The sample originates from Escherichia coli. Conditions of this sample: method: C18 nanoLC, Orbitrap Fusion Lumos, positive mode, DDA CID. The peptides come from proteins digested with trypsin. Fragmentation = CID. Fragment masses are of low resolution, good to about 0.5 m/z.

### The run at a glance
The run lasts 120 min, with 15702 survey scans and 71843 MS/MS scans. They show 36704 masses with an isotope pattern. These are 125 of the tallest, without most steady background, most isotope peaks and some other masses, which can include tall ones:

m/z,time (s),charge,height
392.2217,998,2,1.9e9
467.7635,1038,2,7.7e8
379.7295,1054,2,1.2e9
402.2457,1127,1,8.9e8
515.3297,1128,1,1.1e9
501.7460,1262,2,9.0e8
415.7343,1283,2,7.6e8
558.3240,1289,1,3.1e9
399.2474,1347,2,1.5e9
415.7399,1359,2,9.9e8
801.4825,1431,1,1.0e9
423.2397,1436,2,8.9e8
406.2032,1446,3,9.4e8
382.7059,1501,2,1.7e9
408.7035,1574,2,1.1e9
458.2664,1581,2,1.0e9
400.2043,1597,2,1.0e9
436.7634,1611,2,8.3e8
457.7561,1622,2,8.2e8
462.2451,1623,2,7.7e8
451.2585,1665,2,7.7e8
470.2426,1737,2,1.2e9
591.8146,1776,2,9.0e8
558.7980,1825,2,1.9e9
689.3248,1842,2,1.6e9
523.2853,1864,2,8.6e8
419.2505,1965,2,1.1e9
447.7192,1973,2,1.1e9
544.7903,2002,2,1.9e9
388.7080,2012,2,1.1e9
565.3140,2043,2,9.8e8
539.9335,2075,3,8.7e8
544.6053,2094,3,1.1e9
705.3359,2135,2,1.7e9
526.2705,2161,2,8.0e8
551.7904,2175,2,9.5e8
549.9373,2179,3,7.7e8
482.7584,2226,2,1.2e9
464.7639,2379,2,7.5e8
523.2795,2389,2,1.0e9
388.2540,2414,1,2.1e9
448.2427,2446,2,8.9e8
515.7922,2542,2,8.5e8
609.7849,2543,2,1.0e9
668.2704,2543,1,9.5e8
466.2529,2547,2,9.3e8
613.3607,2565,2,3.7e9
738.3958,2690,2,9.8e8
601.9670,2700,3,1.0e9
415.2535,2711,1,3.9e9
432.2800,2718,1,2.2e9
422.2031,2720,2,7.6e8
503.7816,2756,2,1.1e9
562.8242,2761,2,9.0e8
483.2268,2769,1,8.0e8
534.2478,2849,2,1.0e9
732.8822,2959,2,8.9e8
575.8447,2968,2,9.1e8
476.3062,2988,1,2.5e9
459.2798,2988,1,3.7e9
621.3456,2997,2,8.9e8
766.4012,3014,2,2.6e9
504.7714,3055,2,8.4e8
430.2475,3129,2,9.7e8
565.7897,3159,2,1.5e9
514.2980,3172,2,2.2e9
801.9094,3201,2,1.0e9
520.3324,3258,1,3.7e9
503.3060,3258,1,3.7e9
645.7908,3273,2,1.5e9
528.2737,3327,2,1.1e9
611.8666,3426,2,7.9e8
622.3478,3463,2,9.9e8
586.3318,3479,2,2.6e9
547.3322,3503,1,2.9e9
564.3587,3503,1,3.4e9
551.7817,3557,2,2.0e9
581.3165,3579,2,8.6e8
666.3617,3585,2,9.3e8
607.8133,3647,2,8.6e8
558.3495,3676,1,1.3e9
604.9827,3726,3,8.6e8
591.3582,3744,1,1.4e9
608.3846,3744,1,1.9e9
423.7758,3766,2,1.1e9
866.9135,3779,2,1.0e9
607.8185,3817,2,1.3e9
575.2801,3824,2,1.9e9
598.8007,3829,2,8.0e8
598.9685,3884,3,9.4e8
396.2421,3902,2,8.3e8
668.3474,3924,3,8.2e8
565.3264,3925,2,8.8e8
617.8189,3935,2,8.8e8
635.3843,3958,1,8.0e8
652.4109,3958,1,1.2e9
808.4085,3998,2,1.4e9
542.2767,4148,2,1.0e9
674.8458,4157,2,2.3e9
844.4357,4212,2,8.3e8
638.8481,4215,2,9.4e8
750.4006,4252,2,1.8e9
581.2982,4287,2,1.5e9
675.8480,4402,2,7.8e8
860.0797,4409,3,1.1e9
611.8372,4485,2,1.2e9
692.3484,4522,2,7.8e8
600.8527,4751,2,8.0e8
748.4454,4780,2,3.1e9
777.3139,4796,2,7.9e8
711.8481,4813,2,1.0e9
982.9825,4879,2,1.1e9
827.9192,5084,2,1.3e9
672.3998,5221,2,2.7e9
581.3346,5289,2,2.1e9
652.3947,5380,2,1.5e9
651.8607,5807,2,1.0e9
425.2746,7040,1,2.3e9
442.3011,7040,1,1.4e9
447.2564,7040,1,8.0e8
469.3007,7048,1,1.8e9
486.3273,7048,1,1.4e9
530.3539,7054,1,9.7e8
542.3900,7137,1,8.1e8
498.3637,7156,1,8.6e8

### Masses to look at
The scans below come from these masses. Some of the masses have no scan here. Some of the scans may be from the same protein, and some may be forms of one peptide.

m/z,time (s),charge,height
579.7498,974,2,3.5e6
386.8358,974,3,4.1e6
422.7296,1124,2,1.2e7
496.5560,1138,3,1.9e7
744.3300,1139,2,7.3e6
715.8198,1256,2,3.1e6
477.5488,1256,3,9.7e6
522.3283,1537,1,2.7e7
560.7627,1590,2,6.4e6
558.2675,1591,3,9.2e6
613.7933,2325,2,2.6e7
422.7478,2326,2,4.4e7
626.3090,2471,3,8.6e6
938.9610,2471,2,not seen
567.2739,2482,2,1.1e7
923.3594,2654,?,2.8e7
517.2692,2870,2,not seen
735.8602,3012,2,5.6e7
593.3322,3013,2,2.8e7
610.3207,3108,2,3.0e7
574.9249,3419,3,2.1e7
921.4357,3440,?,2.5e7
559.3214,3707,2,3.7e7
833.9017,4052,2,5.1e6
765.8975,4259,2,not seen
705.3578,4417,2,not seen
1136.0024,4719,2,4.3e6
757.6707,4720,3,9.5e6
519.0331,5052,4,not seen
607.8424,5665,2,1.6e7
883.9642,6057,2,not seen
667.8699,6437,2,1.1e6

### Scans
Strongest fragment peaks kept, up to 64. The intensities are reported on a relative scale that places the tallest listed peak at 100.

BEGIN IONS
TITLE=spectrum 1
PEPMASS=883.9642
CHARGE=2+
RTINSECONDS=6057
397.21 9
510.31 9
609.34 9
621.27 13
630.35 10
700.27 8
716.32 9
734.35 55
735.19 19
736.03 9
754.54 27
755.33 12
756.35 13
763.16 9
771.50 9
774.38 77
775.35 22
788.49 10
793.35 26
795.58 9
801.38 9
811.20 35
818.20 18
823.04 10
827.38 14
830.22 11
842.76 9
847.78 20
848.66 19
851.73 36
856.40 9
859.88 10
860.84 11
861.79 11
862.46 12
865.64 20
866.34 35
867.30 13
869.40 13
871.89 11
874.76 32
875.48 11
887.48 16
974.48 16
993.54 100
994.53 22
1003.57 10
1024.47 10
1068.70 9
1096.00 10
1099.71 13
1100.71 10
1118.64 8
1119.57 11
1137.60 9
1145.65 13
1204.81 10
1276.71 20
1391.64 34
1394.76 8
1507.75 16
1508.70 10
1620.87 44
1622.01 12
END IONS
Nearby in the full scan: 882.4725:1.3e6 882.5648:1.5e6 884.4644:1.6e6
ID: IVYDPSVISYEQLLQ, 0.99
Source protein: Peptide methionine sulfoxide reductase MsrA (msrA, Q8XCG3)
Peak assignments: 630.35 -> y5; 793.35 -> y6; 993.54 -> y8; 1276.71 -> y11; 1391.64 -> y12; 774.38 -> b7; 887.48 -> b8; 974.48 -> b9; 1137.60 -> b10; 1394.76 -> b12; 1507.75 -> b13; 1620.87 -> b14; 862.46 -> y7-H2O; 756.35 -> b7-H2O; 869.40 -> b8-H2O; 1119.57 -> b10-H2O; 874.76 -> precursor-H2O 2+; 994.53 -> y8 iso1; 1508.70 -> b13 iso1; 1622.01 -> b14 iso1

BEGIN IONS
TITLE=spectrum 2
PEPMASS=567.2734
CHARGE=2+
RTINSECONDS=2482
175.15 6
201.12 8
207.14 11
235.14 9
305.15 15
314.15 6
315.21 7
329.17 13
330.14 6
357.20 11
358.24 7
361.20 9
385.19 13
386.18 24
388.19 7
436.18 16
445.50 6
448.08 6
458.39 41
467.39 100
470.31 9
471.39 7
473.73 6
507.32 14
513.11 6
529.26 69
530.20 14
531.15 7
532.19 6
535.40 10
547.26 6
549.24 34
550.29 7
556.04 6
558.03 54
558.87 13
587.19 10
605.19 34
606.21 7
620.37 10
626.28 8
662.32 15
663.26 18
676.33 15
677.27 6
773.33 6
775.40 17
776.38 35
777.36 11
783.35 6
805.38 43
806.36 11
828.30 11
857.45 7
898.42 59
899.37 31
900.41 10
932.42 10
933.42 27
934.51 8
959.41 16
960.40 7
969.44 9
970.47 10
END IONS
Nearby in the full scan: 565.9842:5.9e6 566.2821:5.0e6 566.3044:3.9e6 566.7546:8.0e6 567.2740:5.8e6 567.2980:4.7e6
ID: SLQEM(+15.99)PAWR, 0.99
Source protein: Putative oxidoreductase YgfK (ygfK, Q46811)
Peak assignments: 175.15 -> y1; 361.20 -> y2; 529.26 -> y4; 676.33 -> y5; 805.38 -> y6; 933.42 -> y7; 467.39 -> y7 2+; 201.12 -> b2; 329.17 -> b3; 605.19 -> b5; 773.33 -> b7; 959.41 -> b8; 587.19 -> b5-H2O; 458.39 -> y7-H2O 2+ or b4; 558.03 -> precursor-H2O 2+; 530.20 -> y4 iso1; 606.21 -> b5 iso1; 677.27 -> y5 iso1; 806.36 -> y6 iso1; 934.51 -> y7 iso1; 960.40 -> b8 iso1

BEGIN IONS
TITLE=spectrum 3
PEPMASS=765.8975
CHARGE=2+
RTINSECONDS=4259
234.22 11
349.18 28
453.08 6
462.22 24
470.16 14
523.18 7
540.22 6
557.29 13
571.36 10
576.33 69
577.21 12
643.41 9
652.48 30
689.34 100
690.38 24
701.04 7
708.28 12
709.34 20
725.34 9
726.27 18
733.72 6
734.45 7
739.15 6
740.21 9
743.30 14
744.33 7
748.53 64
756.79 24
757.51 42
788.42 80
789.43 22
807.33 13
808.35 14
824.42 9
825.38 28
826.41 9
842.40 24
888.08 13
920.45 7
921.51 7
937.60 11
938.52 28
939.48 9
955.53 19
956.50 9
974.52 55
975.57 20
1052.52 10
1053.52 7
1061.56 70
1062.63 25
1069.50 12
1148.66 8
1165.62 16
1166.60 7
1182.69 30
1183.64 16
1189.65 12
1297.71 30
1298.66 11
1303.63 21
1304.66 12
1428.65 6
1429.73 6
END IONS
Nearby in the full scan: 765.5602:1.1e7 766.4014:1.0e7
ID: LNNQSWVLNIDSK, 0.99
Source protein: Putative oxidoreductase YgfK (ygfK, Q46811)
Peak assignments: 234.22 -> y2; 349.18 -> y3; 462.22 -> y4; 576.33 -> y5; 689.34 -> y6; 788.42 -> y7; 974.52 -> y8; 1061.56 -> y9; 1189.65 -> y10; 1303.63 -> y11; 652.48 -> y11 2+; 709.34 -> y12 2+; 470.16 -> b4; 557.29 -> b5; 743.30 -> b6; 842.40 -> b7; 955.53 -> b8; 1069.50 -> b9; 1182.69 -> b10; 1297.71 -> b11; 453.08 -> b4-NH3; 540.22 -> b5-NH3; 725.34 -> b6-H2O; 726.27 -> b6-NH3; 824.42 -> b7-H2O; 825.38 -> b7-NH3; 938.52 -> b8-NH3; 1052.52 -> b9-NH3; 1165.62 -> b10-NH3; 756.79 -> precursor-H2O 2+; 577.21 -> y5 iso1; 690.38 -> y6 iso1; 744.33 -> b6 iso1; 789.43 -> y7 iso1; 826.41 -> b7-NH3 iso1; 939.48 -> b8-NH3 iso1; 975.57 -> y8 iso1; 1053.52 -> b9-NH3 iso1; 1062.63 -> y9 iso1; 1166.60 -> b10-NH3 iso1; 1183.64 -> b10 iso1; 1298.66 -> b11 iso1; 1304.66 -> y11 iso1

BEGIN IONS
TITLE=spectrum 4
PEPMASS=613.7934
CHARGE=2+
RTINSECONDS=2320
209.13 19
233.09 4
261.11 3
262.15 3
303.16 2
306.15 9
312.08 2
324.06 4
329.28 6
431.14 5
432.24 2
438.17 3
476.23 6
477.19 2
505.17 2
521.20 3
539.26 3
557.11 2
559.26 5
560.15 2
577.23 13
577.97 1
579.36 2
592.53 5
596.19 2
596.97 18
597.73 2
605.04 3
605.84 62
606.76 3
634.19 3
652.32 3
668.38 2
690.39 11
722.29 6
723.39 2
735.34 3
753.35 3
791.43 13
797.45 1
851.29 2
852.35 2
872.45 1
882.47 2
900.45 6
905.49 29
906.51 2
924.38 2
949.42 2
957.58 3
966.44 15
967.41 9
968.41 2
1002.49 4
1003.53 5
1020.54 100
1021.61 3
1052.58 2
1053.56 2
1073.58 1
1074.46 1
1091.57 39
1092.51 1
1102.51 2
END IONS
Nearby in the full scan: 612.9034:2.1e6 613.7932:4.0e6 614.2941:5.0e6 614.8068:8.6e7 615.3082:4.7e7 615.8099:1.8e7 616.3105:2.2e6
ID: IFDEYQQQR, 0.90
Source protein: Putative oxidoreductase YgfK (ygfK, Q46811)
Peak assignments: 303.16 -> y2; 431.14 -> y3; 559.26 -> y4; 722.29 -> y5; 966.44 -> y7; 261.11 -> b2; 505.17 -> b4; 924.38 -> b7; 233.09 -> a2; 560.15 -> y4 iso1; 723.39 -> y5 iso1; 967.41 -> y7 iso1

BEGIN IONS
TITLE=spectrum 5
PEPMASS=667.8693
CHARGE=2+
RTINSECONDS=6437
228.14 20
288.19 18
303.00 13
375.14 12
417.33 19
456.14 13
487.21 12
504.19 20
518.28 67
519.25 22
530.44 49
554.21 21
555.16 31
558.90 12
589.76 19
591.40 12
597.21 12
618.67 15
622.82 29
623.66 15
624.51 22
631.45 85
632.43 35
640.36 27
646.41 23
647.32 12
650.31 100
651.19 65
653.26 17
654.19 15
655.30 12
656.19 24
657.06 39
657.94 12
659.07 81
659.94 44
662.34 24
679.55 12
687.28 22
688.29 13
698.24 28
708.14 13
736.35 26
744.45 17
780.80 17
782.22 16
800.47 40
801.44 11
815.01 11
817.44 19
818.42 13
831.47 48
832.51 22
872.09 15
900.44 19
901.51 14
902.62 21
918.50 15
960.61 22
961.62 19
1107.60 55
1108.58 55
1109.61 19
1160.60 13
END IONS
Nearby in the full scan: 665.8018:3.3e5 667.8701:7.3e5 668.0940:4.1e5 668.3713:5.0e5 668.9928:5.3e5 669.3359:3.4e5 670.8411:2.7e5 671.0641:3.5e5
ID: LNFESILTELR, 0.99
Source protein: Type I restriction enzyme EcoKI specificity subunit (hsdS, P05719)
Peak assignments: 288.19 -> y2; 417.33 -> y3; 518.28 -> y4; 631.45 -> y5; 744.45 -> y6; 831.47 -> y7; 960.61 -> y8; 1107.60 -> y9; 228.14 -> b2; 375.14 -> b3; 504.19 -> b4; 591.40 -> b5; 817.44 -> b7; 918.50 -> b8; 1160.60 -> b10; 487.21 -> b4-NH3; 687.28 -> b6-NH3; 900.44 -> b8-H2O; 659.07 -> precursor-H2O 2+; 519.25 -> y4 iso1; 632.43 -> y5 iso1; 688.29 -> b6-NH3 iso1; 818.42 -> b7 iso1; 832.51 -> y7 iso1

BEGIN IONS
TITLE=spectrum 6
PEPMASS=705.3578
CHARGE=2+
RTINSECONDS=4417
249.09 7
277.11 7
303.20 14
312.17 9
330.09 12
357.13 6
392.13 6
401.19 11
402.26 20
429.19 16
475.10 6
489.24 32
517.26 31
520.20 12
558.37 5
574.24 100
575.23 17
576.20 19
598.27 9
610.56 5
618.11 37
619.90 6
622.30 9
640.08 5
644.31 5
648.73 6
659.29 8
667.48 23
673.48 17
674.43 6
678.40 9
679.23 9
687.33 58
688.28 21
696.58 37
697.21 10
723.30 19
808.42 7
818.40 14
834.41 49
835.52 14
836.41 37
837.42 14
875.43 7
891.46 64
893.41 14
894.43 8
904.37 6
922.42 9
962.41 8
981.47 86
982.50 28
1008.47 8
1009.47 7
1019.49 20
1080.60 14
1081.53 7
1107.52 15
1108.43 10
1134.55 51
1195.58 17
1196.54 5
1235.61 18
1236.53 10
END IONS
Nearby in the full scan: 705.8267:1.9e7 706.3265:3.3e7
ID: LTDVFM(+15.99)IGDVQR, 0.99
Source protein: Putative oxidoreductase YgfK (ygfK, Q46811)
Peak assignments: 303.20 -> y2; 402.26 -> y3; 517.26 -> y4; 574.24 -> y5; 687.33 -> y6; 834.41 -> y7; 981.47 -> y8; 1080.60 -> y9; 1195.58 -> y10; 598.27 -> y10 2+; 648.73 -> y11 2+; 330.09 -> b3; 429.19 -> b4; 576.20 -> b5; 723.30 -> b6; 836.41 -> b7; 893.41 -> b8; 1008.47 -> b9; 1107.52 -> b10; 1235.61 -> b11; 312.17 -> b3-H2O; 558.37 -> b5-H2O; 818.40 -> b7-H2O; 875.43 -> b8-H2O; 401.19 -> a4; 808.42 -> a7; 696.58 -> precursor-H2O 2+; 575.23 -> y5 iso1; 688.28 -> y6 iso1; 835.52 -> y7 iso1; 837.42 -> b7 iso1; 894.43 -> b8 iso1; 982.50 -> y8 iso1; 1081.53 -> y9 iso1; 1108.43 -> b10 iso1; 1196.54 -> y10 iso1; 1236.53 -> b11 iso1

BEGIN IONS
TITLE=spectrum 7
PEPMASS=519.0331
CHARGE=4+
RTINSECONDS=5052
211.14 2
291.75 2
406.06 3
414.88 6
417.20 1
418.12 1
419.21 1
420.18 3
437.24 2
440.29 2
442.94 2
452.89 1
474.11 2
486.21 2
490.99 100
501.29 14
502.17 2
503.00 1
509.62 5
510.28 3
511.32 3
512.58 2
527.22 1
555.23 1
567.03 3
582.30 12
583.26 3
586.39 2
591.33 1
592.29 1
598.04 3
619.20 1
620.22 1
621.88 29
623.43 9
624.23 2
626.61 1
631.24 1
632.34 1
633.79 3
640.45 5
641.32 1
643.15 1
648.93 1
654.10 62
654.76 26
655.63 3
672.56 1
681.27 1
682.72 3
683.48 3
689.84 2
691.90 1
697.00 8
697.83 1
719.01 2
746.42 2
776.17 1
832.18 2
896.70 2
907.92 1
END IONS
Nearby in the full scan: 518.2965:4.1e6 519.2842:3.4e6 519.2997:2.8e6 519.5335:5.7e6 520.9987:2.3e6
ID: IPAELIQHDIDFVAAHGVK, 0.99
Source protein: Putative oxidoreductase YgfK (ygfK, Q46811)
Peak assignments: 511.32 -> y5; 582.30 -> y6; 291.75 -> y6 2+; 414.88 -> y8 2+; 586.39 -> y11 2+; 654.76 -> y12 2+; 719.01 -> y13 2+; 621.88 -> y17 3+; 654.10 -> y18 3+; 509.62 -> b9 2+; 623.43 -> b11 2+; 697.00 -> b12 2+; 583.26 -> y6 iso1

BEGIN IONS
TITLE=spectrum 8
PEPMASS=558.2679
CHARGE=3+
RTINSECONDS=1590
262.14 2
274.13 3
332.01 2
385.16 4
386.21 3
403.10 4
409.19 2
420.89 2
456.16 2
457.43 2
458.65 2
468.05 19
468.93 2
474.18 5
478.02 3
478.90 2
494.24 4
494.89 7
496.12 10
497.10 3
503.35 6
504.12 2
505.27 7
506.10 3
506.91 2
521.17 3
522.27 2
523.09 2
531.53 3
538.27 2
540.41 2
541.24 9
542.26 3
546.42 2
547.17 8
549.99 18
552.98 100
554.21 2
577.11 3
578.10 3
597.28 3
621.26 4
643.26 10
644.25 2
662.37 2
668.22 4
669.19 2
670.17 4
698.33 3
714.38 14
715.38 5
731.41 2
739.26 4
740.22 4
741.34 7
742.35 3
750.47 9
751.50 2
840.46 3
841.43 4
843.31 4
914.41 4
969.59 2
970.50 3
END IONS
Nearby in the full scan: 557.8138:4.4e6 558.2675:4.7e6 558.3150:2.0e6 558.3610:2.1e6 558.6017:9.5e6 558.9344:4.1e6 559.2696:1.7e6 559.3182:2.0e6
ID: HVVVVGAGNTAM(+15.99)DC(+57.02)AR, 0.99
Source protein: Putative oxidoreductase YgfK (ygfK, Q46811)
Peak assignments: 521.17 -> y4; 668.22 -> y5; 739.26 -> y6; 840.46 -> y7; 468.05 -> b10 2+; 714.38 -> b14 2+; 669.19 -> y5 iso1

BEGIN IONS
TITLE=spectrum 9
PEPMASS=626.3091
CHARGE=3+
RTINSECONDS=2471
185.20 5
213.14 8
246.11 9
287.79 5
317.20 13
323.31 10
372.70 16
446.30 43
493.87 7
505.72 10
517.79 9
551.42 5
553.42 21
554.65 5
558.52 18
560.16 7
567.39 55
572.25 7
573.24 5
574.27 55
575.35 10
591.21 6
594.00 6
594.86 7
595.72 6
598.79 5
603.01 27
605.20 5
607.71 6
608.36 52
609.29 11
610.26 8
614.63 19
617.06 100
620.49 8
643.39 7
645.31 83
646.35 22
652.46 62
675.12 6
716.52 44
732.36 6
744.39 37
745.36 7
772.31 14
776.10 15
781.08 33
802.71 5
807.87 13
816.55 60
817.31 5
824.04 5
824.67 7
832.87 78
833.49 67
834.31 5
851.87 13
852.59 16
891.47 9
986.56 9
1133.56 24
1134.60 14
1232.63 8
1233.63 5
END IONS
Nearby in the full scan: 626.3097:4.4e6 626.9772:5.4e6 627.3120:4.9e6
ID: LVNSDDRDAFVAQEAAR, 0.99
Source protein: Putative oxidoreductase YgfK (ygfK, Q46811)
Peak assignments: 246.11 -> y2; 317.20 -> y3; 574.27 -> y5; 287.79 -> y5 2+; 645.31 -> y6; 323.31 -> y6 2+; 744.39 -> y7; 372.70 -> y7 2+; 891.47 -> y8; 675.12 -> y12 2+; 732.36 -> y13 2+; 776.10 -> y14 2+; 517.79 -> y14 3+; 832.87 -> y15 2+; 213.14 -> b2; 986.56 -> b9; 493.87 -> b9 2+; 1133.56 -> b10; 567.39 -> b10 2+; 1232.63 -> b11; 652.46 -> b12 2+; 716.52 -> b13 2+; 781.08 -> b14 2+; 816.55 -> b15 2+; 851.87 -> b16 2+; 824.04 -> y15-H2O 2+; 558.52 -> b10-H2O 2+; 643.39 -> b12-H2O 2+; 185.20 -> a2; 446.30 -> y4 or y8 2+; 617.06 -> b11 2+ or y11 2+; 807.87 -> b15-NH3 2+ or b15-H2O 2+; 620.49 -> precursor-H2O 3+; 575.35 -> y5 iso1; 646.35 -> y6 iso1; 745.36 -> y7 iso1; 1134.60 -> b10 iso1

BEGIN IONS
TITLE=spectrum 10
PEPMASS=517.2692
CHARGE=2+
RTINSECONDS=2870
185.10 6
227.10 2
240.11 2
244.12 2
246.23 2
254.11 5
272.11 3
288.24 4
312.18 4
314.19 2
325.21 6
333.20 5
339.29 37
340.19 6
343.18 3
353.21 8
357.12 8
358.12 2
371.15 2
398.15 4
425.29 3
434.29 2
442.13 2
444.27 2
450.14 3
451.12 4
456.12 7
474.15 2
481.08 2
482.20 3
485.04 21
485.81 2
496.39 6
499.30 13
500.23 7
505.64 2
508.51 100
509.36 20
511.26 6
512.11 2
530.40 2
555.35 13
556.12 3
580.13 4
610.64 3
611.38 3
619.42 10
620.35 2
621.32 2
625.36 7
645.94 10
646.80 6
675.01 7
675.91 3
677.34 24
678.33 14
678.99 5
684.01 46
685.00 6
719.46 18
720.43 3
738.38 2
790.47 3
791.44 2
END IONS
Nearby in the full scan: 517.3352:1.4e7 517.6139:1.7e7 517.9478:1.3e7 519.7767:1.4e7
ID: QDIPEYIR, 0.98
Source protein: Putative oxidoreductase YgfK (ygfK, Q46811)
Peak assignments: 288.24 -> y2; 451.12 -> y3; 677.34 -> y5; 790.47 -> y6; 244.12 -> b2; 357.12 -> b3; 227.10 -> b2-NH3; 555.35 -> a5; 339.29 -> y5 2+ or b3-H2O; 508.51 -> precursor-H2O 2+; 358.12 -> b3 iso1

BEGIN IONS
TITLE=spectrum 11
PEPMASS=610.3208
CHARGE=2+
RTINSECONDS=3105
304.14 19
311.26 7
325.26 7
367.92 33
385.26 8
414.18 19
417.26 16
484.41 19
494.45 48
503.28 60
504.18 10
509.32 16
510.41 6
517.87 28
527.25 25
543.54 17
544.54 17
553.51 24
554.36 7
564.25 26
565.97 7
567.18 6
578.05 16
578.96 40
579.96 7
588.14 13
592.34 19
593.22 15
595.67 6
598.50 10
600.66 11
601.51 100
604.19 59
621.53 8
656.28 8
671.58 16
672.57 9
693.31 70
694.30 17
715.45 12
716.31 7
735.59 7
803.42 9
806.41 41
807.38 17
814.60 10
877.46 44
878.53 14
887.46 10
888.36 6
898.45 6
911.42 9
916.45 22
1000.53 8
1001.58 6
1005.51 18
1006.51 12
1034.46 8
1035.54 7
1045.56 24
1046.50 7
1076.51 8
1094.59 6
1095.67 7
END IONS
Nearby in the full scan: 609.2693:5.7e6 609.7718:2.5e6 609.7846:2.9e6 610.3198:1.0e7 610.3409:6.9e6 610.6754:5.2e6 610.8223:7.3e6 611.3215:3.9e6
ID: LTQALEM(+15.99)LER, 0.99
Source protein: Putative oxidoreductase YgfK (ygfK, Q46811)
Peak assignments: 304.14 -> y2; 417.26 -> y3; 564.25 -> y4; 693.31 -> y5; 806.41 -> y6; 877.46 -> y7; 1005.51 -> y8; 503.28 -> y8 2+; 414.18 -> b4; 527.25 -> b5; 656.28 -> b6; 803.42 -> b7; 916.45 -> b8; 1045.56 -> b9; 325.26 -> b3-H2O; 509.32 -> b5-H2O; 898.45 -> b8-H2O; 601.51 -> precursor-H2O 2+; 694.30 -> y5 iso1; 807.38 -> y6 iso1; 878.53 -> y7 iso1; 1006.51 -> y8 iso1; 1046.50 -> b9 iso1

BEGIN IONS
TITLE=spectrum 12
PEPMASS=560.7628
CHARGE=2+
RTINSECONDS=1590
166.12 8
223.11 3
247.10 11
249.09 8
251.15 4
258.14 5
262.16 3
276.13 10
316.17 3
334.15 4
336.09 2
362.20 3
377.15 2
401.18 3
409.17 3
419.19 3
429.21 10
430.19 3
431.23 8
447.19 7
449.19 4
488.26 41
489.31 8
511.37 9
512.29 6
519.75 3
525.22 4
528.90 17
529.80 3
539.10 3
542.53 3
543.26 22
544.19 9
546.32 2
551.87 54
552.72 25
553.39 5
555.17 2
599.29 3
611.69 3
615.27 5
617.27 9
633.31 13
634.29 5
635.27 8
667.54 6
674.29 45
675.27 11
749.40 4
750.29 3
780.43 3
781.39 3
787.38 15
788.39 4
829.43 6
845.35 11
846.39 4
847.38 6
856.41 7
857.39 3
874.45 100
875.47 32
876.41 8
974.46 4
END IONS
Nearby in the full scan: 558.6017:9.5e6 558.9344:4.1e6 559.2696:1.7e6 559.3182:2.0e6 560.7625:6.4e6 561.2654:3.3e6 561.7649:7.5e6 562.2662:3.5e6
ID: VM(+15.99)SLGEPDEK, 0.99
Source protein: Putative oxidoreductase YgfK (ygfK, Q46811)
Peak assignments: 276.13 -> y2; 488.26 -> y4; 617.27 -> y5; 674.29 -> y6; 787.38 -> y7; 874.45 -> y8; 511.37 -> y9 2+; 247.10 -> b2; 334.15 -> b3; 447.19 -> b4; 633.31 -> b6; 845.35 -> b8; 974.46 -> b9; 258.14 -> y2-H2O; 599.29 -> y5-H2O; 856.41 -> y8-H2O; 316.17 -> b3-H2O; 429.21 -> b4-H2O; 615.27 -> b6-H2O; 419.19 -> a4; 551.87 -> precursor-H2O 2+; 430.19 -> b4-H2O iso1; 489.31 -> y4 iso1; 634.29 -> b6 iso1; 675.27 -> y6 iso1; 788.39 -> y7 iso1; 846.39 -> b8 iso1; 875.47 -> y8 iso1

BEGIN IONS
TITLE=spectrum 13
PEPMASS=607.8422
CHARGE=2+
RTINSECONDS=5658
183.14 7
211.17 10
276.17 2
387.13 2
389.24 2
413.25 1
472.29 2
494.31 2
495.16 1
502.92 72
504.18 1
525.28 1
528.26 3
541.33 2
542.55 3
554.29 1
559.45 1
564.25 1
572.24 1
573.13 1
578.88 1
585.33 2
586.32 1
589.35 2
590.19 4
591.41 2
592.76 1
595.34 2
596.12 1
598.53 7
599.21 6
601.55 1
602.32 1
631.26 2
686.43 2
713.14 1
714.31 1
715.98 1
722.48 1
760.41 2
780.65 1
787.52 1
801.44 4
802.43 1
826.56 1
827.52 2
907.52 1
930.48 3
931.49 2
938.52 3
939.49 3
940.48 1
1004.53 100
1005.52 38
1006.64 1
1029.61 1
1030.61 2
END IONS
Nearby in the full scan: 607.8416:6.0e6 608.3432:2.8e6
ID: PIPFEELLTR, 0.99
Source protein: Putative oxidoreductase YgfK (ygfK, Q46811)
Peak assignments: 760.41 -> y6; 1004.53 -> y8; 502.92 -> y8 2+; 211.17 -> b2; 939.49 -> b8; 183.14 -> a2; 940.48 -> b8 iso1; 1005.52 -> y8 iso1

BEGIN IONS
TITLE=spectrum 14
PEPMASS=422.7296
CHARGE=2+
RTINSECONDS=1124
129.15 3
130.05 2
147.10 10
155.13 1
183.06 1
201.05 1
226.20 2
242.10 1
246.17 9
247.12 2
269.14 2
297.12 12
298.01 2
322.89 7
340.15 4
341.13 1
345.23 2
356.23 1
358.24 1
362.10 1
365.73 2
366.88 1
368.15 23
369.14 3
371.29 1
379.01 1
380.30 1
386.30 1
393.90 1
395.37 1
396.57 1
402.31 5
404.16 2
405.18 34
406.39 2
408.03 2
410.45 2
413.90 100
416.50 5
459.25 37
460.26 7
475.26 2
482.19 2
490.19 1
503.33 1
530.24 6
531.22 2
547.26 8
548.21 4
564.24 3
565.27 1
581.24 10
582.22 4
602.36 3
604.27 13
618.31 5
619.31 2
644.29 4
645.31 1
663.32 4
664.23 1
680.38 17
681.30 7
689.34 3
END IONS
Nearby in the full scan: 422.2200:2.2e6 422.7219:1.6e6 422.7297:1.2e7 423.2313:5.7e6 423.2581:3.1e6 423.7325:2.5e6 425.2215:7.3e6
ID: EANAGGVVK, 0.99
Source protein: Putative oxidoreductase YgfK (ygfK, Q46811)
Peak assignments: 147.10 -> y1; 246.17 -> y2; 402.31 -> y4; 459.25 -> y5; 530.24 -> y6; 644.29 -> y7; 129.15 -> y1-H2O; 297.12 -> b3-H2O; 368.15 -> b4-H2O; 581.24 -> b7-H2O; 680.38 -> b8-H2O; 413.90 -> precursor-H2O 2+; 460.26 -> y5 iso1; 531.22 -> y6 iso1; 645.31 -> y7 iso1

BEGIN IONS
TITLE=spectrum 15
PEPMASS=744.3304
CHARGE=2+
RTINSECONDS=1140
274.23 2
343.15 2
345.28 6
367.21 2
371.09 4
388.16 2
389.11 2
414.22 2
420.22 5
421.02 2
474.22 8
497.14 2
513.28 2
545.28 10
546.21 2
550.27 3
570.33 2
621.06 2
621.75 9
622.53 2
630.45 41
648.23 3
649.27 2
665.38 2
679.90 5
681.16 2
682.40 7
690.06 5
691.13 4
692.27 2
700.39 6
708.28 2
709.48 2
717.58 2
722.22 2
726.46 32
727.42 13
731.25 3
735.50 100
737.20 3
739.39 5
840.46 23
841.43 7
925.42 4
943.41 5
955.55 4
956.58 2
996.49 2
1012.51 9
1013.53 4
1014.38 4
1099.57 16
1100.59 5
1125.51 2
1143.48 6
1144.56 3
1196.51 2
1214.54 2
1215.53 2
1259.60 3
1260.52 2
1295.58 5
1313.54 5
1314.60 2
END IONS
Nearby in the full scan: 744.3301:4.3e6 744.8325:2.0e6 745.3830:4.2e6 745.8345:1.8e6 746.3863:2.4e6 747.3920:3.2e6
ID: EVC(+57.02)SGDTGHAEAVR, 0.99
Source protein: Peptide methionine sulfoxide reductase MsrA (msrA, Q8XCG3)
Peak assignments: 274.23 -> y2; 345.28 -> y3; 474.22 -> y4; 545.28 -> y5; 682.40 -> y6; 739.39 -> y7; 840.46 -> y8; 955.55 -> y9; 1012.51 -> y10; 1099.57 -> y11; 550.27 -> y11 2+; 1259.60 -> y12; 630.45 -> y12 2+; 679.90 -> y13 2+; 648.23 -> b6; 943.41 -> b9; 1014.38 -> b10; 1143.48 -> b11; 1214.54 -> b12; 1313.54 -> b13; 371.09 -> b3-H2O; 731.25 -> b7-H2O; 925.42 -> b9-H2O; 1125.51 -> b11-H2O; 1196.51 -> b12-H2O; 1295.58 -> b13-H2O; 621.75 -> y12-H2O 2+ or y12-NH3 2+; 735.50 -> precursor-H2O 2+; 546.21 -> y5 iso1; 841.43 -> y8 iso1; 956.58 -> y9 iso1; 1013.53 -> y10 iso1; 1100.59 -> y11 iso1; 1144.56 -> b11 iso1; 1215.53 -> b12 iso1; 1260.52 -> y12 iso1; 1314.60 -> b13 iso1

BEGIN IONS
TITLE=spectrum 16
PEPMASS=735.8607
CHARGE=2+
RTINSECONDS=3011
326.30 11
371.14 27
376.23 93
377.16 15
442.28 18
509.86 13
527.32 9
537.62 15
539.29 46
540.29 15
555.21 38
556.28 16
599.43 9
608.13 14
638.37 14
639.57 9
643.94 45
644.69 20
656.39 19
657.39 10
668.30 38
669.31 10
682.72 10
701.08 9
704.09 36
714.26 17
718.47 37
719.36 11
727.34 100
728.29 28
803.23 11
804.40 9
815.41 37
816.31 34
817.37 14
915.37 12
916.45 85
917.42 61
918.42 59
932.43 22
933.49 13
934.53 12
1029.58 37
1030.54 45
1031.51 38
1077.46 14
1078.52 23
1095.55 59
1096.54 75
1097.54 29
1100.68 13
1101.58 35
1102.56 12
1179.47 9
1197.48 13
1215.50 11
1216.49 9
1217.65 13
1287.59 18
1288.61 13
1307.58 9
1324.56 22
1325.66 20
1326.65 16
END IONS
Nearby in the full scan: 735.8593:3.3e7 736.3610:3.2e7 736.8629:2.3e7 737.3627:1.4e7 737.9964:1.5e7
ID: LAADALTM(+15.99)EYTQK, 0.99
Source protein: Putative oxidoreductase YgfK (ygfK, Q46811)
Peak assignments: 376.23 -> y3; 539.29 -> y4; 668.30 -> y5; 815.41 -> y6; 916.45 -> y7; 1029.58 -> y8; 1100.68 -> y9; 1215.50 -> y10; 643.94 -> y11 2+; 371.14 -> b4; 442.28 -> b5; 555.21 -> b6; 656.39 -> b7; 932.43 -> b9; 1095.55 -> b10; 1324.56 -> b12; 638.37 -> b7-H2O; 1077.46 -> b10-H2O; 1307.58 -> b12-NH3; 527.32 -> a6; 727.34 -> precursor-H2O 2+; 377.16 -> y3 iso1; 540.29 -> y4 iso1; 556.28 -> b6 iso1; 657.39 -> b7 iso1; 669.31 -> y5 iso1; 917.42 -> y7 iso1; 933.49 -> b9 iso1; 1216.49 -> y10 iso1; 1325.66 -> b12 iso1

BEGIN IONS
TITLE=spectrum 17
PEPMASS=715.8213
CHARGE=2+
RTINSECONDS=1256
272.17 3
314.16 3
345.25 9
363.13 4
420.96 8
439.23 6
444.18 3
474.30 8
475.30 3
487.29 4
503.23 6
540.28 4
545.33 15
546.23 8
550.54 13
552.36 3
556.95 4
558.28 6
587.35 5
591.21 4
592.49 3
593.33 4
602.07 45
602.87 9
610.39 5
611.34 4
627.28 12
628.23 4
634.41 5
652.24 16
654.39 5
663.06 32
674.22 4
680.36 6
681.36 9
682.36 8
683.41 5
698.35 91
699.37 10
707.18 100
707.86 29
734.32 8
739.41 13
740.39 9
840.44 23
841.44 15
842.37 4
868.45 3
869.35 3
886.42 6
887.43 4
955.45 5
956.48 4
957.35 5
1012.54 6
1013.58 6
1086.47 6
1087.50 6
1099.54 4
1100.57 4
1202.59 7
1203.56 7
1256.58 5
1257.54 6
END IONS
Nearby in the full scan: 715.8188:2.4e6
Compared with scan 15, this peptide measures about 57.02 Da lighter. Shared peaks include scan 15's y5, y6, y7, y8, y9, y10, y11 and y11 2+. Moved by the same mass: scan 15's b6 to 591.21, b9 to 886.42, b10 to 957.35, b11 to 1086.47, b13 to 1256.58.
ID: EVCSGDTGHAEAVR, 0.99
Source protein: Peptide methionine sulfoxide reductase MsrA (msrA, Q8XCG3)
Peak assignments: 345.25 -> y3; 474.30 -> y4; 545.33 -> y5; 682.36 -> y6; 739.41 -> y7; 840.44 -> y8; 955.45 -> y9; 1012.54 -> y10; 1099.54 -> y11; 550.54 -> y11 2+; 1202.59 -> y12; 602.07 -> y12 2+; 591.21 -> b6; 886.42 -> b9; 957.35 -> b10; 1086.47 -> b11; 1256.58 -> b13; 314.16 -> b3-H2O; 674.22 -> b7-H2O; 868.45 -> b9-H2O; 707.18 -> precursor-H2O 2+; 475.30 -> y4 iso1; 841.44 -> y8 iso1; 887.43 -> b9 iso1; 956.48 -> y9 iso1

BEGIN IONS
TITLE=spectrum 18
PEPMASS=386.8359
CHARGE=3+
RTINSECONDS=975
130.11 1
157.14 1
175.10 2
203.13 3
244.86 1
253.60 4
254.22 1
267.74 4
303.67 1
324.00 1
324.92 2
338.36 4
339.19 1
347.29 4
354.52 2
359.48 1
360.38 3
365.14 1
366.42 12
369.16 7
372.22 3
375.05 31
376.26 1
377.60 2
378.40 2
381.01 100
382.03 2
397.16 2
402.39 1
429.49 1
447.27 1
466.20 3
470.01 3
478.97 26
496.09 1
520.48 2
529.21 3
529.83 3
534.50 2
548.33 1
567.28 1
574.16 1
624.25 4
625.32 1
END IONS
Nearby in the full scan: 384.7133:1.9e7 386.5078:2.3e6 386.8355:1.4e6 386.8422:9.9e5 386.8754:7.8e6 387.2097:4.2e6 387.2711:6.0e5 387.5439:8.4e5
ID: (-17.03)-QGNDHGTQYR, 0.99
Source protein: Peptide methionine sulfoxide reductase MsrA (msrA, Q8XCG3)
Peak assignments: 175.10 -> y1; 466.20 -> y3; 624.25 -> y5; 347.29 -> b7 2+; 625.32 -> y5 iso1

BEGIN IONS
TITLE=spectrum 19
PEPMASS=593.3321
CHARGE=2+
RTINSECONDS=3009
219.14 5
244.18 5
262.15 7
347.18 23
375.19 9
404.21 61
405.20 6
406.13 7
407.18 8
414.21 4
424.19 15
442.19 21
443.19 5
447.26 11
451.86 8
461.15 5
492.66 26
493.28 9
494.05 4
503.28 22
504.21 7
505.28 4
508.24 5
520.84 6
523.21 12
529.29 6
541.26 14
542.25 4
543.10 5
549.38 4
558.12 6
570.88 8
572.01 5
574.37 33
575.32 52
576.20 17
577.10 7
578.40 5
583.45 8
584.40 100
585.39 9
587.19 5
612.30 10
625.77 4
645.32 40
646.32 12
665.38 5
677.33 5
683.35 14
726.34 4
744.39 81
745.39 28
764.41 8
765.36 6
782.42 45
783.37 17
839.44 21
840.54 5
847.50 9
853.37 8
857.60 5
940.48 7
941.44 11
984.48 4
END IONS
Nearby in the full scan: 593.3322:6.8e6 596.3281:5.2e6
ID: GPSSIVAAVGTAR, 0.99
Source protein: Putative oxidoreductase YgfK (ygfK, Q46811)
Peak assignments: 347.18 -> y3; 404.21 -> y4; 503.28 -> y5; 574.37 -> y6; 645.32 -> y7; 744.39 -> y8; 857.60 -> y9; 442.19 -> b5; 541.26 -> b6; 612.30 -> b7; 683.35 -> b8; 782.42 -> b9; 839.44 -> b10; 940.48 -> b11; 726.34 -> y8-H2O; 424.19 -> b5-H2O; 523.21 -> b6-H2O; 665.38 -> b8-H2O; 764.41 -> b9-H2O; 414.21 -> a5; 584.40 -> precursor-H2O 2+; 405.20 -> y4 iso1; 443.19 -> b5 iso1; 504.21 -> y5 iso1; 542.25 -> b6 iso1; 646.32 -> y7 iso1; 745.39 -> y8 iso1; 783.37 -> b9 iso1

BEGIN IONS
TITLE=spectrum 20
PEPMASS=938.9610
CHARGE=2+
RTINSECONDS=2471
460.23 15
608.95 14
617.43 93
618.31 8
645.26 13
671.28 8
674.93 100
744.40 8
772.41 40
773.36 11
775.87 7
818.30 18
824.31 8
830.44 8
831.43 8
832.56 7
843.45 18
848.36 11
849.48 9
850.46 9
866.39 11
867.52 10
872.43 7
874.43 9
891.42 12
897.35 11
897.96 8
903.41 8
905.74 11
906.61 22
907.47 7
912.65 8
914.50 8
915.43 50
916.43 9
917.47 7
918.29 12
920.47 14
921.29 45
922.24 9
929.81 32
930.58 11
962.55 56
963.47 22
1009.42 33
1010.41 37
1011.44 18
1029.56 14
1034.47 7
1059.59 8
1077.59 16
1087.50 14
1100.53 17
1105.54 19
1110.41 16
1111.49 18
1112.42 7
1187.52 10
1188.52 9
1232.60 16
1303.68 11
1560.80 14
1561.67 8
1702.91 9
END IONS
The same neutral mass as scan 9, in a different charge state and at about the same time. Shared peaks include scan 9's b11, y6, y7, y8, y12 2+ and y14 2+.
ID: LVNSDDRDAFVAQEAAR, 0.99
Source protein: Putative oxidoreductase YgfK (ygfK, Q46811)
Peak assignments: 645.26 -> y6; 744.40 -> y7; 891.42 -> y8; 962.55 -> y9; 1077.59 -> y10; 617.43 -> y11 2+; 674.93 -> y12 2+; 775.87 -> y14 2+; 915.43 -> b8; 1232.60 -> b11; 1303.68 -> b12; 1560.80 -> b14; 1702.91 -> b16; 874.43 -> y8-NH3; 1059.59 -> y10-H2O; 772.41 -> a7; 1105.54 -> a10; 929.81 -> precursor-H2O 2+; 916.43 -> b8 iso1; 963.47 -> y9 iso1; 1561.67 -> b14 iso1

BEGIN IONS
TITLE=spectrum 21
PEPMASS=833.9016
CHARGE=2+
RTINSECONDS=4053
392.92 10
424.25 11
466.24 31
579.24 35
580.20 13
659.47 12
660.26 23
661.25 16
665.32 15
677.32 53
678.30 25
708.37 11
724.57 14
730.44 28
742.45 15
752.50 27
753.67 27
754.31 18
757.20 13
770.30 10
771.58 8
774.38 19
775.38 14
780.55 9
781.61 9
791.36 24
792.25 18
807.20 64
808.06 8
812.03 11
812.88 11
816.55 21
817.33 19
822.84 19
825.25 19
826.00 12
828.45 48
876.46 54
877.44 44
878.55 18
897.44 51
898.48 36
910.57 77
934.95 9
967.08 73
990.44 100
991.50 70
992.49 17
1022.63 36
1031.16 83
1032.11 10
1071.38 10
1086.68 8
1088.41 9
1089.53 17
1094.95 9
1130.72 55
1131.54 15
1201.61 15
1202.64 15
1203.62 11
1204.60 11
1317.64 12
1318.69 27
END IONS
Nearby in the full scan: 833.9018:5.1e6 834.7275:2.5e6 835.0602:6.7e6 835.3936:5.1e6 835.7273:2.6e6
ID: YWNNVNPAEIYQR, 0.99
Source protein: Putative oxidoreductase YgfK (ygfK, Q46811)
Peak assignments: 466.24 -> y3; 579.24 -> y4; 708.37 -> y5; 876.46 -> y7; 990.44 -> y8; 1089.53 -> y9; 1203.62 -> y10; 1317.64 -> y11; 659.47 -> y11 2+; 752.50 -> y12 2+; 677.32 -> b5; 791.36 -> b6; 1088.41 -> b9; 1201.61 -> b10; 660.26 -> b5-NH3; 774.38 -> b6-NH3; 580.20 -> y4 iso1; 678.30 -> b5 iso1; 991.50 -> y8 iso1

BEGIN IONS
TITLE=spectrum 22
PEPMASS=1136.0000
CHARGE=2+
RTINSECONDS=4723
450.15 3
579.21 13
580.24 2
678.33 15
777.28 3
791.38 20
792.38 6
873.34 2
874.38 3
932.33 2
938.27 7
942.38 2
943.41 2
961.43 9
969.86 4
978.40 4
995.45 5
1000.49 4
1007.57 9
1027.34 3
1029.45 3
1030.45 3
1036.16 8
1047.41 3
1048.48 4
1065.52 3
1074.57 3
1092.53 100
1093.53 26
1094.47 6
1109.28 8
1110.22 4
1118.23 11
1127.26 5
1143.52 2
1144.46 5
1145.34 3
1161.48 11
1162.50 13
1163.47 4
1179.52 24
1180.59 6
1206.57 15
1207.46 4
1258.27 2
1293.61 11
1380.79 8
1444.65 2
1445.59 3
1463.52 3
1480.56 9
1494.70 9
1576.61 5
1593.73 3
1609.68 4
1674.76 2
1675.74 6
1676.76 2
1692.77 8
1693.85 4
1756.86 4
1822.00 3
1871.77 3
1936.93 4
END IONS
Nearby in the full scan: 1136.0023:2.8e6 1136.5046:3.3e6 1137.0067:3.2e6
ID: SLAQDFDNSSNPGFLVEDC(+57.02)R, 0.99
Source protein: Putative oxidoreductase YgfK (ygfK, Q46811)
Peak assignments: 450.15 -> y3; 579.21 -> y4; 678.33 -> y5; 791.38 -> y6; 995.45 -> y8; 1092.53 -> y9; 1206.57 -> y10; 1293.61 -> y11; 1494.70 -> y13; 1609.68 -> y14; 1756.86 -> y15; 1871.77 -> y16; 1000.49 -> y17 2+; 1036.16 -> y18 2+; 777.28 -> b7; 1065.52 -> b10; 1179.52 -> b11; 1480.56 -> b14; 1593.73 -> b15; 1692.77 -> b16; 1936.93 -> b18; 1074.57 -> y9-H2O; 873.34 -> b8-H2O; 874.38 -> b8-NH3; 961.43 -> b9-NH3; 1047.41 -> b10-H2O; 1048.48 -> b10-NH3; 1161.48 -> b11-H2O; 1162.50 -> b11-NH3; 1463.52 -> b14-NH3; 1576.61 -> b15-NH3; 1674.76 -> b16-H2O; 1675.74 -> b16-NH3; 580.24 -> y4 iso1; 792.38 -> y6 iso1; 1093.53 -> y9 iso1; 1163.47 -> b11-NH3 iso1; 1180.59 -> b11 iso1; 1207.46 -> y10 iso1; 1676.76 -> b16-NH3 iso1; 1693.85 -> b16 iso1

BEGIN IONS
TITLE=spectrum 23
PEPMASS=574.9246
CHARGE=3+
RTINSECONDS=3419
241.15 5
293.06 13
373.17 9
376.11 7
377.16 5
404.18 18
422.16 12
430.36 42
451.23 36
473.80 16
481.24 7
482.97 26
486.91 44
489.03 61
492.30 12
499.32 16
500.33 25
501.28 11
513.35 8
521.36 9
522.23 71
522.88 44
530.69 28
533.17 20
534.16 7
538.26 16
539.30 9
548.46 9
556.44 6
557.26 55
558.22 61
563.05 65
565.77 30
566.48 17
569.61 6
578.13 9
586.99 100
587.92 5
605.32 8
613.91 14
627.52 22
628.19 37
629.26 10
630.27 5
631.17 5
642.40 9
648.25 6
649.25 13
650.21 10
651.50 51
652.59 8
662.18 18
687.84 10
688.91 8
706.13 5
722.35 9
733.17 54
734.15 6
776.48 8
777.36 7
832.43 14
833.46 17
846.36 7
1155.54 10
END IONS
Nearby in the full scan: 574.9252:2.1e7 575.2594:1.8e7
ID: EEYEEALHDGVEFR, 0.99
Source protein: Putative oxidoreductase YgfK (ygfK, Q46811)
Peak assignments: 451.23 -> y3; 722.35 -> y6; 430.36 -> y7 2+; 486.91 -> y8 2+; 522.23 -> y9 2+; 586.99 -> y10 2+; 651.50 -> y11 2+; 733.17 -> y12 2+; 489.03 -> y12 3+; 422.16 -> b3; 376.11 -> b6 2+; 513.35 -> y9-H2O 2+; 642.40 -> y11-H2O 2+; 241.15 -> b2-H2O; 404.18 -> b3-H2O; 662.18 -> b5-H2O; 846.36 -> b7-H2O; 492.30 -> b8-H2O 2+; 533.17 -> b4-H2O or y4-NH3; 1155.54 -> b10-H2O or y10-NH3

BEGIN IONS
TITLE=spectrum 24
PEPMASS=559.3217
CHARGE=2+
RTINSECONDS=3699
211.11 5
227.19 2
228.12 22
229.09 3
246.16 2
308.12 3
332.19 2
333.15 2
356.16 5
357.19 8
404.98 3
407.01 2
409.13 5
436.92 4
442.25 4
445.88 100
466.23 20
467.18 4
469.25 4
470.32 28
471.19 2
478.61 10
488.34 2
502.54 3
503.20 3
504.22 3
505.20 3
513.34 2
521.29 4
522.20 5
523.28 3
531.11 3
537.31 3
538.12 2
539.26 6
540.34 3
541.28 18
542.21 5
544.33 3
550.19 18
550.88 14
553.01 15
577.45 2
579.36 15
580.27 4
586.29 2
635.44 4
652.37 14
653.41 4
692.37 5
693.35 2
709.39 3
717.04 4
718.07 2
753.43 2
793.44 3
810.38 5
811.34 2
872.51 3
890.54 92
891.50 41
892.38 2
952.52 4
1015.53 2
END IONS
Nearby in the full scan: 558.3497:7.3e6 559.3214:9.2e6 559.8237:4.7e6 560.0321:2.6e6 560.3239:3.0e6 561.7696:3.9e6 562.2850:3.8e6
ID: LNPTLLGYAR, 0.99
Source protein: Putative oxidoreductase YgfK (ygfK, Q46811)
Peak assignments: 246.16 -> y2; 466.23 -> y4; 579.36 -> y5; 793.44 -> y7; 890.54 -> y8; 445.88 -> y8 2+; 228.12 -> b2; 539.26 -> b5; 652.37 -> b6; 709.39 -> b7; 211.11 -> b2-NH3; 308.12 -> b3-NH3; 521.29 -> b5-H2O; 522.20 -> b5-NH3; 635.44 -> b6-NH3; 550.19 -> precursor-H2O 2+; 467.18 -> y4 iso1; 540.34 -> b5 iso1; 580.27 -> y5 iso1; 653.41 -> b6 iso1; 891.50 -> y8 iso1

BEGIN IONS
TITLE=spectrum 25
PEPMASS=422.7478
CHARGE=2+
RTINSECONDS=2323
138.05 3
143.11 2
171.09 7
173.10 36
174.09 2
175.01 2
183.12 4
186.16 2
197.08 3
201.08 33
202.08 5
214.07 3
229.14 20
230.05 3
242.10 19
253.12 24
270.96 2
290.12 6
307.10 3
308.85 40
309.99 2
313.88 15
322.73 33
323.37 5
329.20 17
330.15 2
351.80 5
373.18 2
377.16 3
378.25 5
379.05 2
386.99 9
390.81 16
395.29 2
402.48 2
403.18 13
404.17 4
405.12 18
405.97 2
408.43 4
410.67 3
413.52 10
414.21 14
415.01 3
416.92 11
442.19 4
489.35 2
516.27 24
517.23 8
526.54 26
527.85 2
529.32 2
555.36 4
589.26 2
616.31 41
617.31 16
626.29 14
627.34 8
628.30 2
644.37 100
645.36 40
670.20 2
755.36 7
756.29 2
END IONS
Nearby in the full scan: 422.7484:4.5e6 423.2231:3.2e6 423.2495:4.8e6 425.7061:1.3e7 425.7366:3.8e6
ID: TVQILDR, 0.99
Source protein: Putative oxidoreductase YgfK (ygfK, Q46811)
Peak assignments: 175.01 -> y1; 290.12 -> y2; 403.18 -> y3; 516.27 -> y4; 644.37 -> y5; 322.73 -> y5 2+; 201.08 -> b2; 329.20 -> b3; 442.19 -> b4; 555.36 -> b5; 626.29 -> y5-H2O; 313.88 -> y5-H2O 2+; 183.12 -> b2-H2O; 173.10 -> a2; 413.52 -> precursor-H2O 2+; 404.17 -> y3 iso1; 517.23 -> y4 iso1; 645.36 -> y5 iso1

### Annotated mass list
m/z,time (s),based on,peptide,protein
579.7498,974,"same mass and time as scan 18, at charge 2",(-17.03)-QGNDHGTQYR,msrA
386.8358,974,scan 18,(-17.03)-QGNDHGTQYR,msrA
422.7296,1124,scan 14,EANAGGVVK,ygfK
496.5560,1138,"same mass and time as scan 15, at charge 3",EVC(+57.02)SGDTGHAEAVR,msrA
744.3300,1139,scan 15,EVC(+57.02)SGDTGHAEAVR,msrA
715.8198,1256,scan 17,EVCSGDTGHAEAVR,msrA
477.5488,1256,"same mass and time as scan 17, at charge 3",EVCSGDTGHAEAVR,msrA
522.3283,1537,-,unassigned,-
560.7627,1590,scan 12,VM(+15.99)SLGEPDEK,ygfK
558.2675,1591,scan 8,HVVVVGAGNTAM(+15.99)DC(+57.02)AR,ygfK
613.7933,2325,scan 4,IFDEYQQQR,ygfK
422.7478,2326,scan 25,TVQILDR,ygfK
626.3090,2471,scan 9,LVNSDDRDAFVAQEAAR,ygfK
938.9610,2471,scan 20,LVNSDDRDAFVAQEAAR,ygfK
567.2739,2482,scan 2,SLQEM(+15.99)PAWR,ygfK
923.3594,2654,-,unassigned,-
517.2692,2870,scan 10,QDIPEYIR,ygfK
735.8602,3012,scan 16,LAADALTM(+15.99)EYTQK,ygfK
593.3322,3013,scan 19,GPSSIVAAVGTAR,ygfK
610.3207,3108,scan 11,LTQALEM(+15.99)LER,ygfK
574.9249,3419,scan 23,EEYEEALHDGVEFR,ygfK
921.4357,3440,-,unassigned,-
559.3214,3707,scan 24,LNPTLLGYAR,ygfK
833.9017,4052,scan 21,YWNNVNPAEIYQR,ygfK
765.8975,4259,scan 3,LNNQSWVLNIDSK,ygfK
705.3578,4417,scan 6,LTDVFM(+15.99)IGDVQR,ygfK
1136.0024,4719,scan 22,SLAQDFDNSSNPGFLVEDC(+57.02)R,ygfK
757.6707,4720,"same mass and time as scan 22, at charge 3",SLAQDFDNSSNPGFLVEDC(+57.02)R,ygfK
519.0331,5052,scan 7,IPAELIQHDIDFVAAHGVK,ygfK
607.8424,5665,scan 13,PIPFEELLTR,ygfK
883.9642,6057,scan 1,IVYDPSVISYEQLLQ,msrA
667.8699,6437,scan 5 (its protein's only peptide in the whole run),LNFESILTELR,hsdS (rests on one peptide)

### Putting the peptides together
- Scans 1, 15, 17 and 18: 3 peptides of Peptide methionine sulfoxide reductase MsrA (msrA, Q8XCG3). These scans cover residues 85-113 and 127-136 of its 212 residues.
- Scans 2, 3, 4, 6, 7, 8, 9, 10, 11, 12, 13, 14, 16, 19, 20, 21, 22, 23, 24 and 25: 19 peptides of Putative oxidoreductase YgfK (ygfK, Q46811). These scans cover residues 7-25, 84-90, 255-264, 290-299, 424-436, 468-475, 582-590, 598-616, 680-695, 713-735, 753-762, 817-841, 861-873, 881-897, 963-982 and 987-999 of its 1032 residues.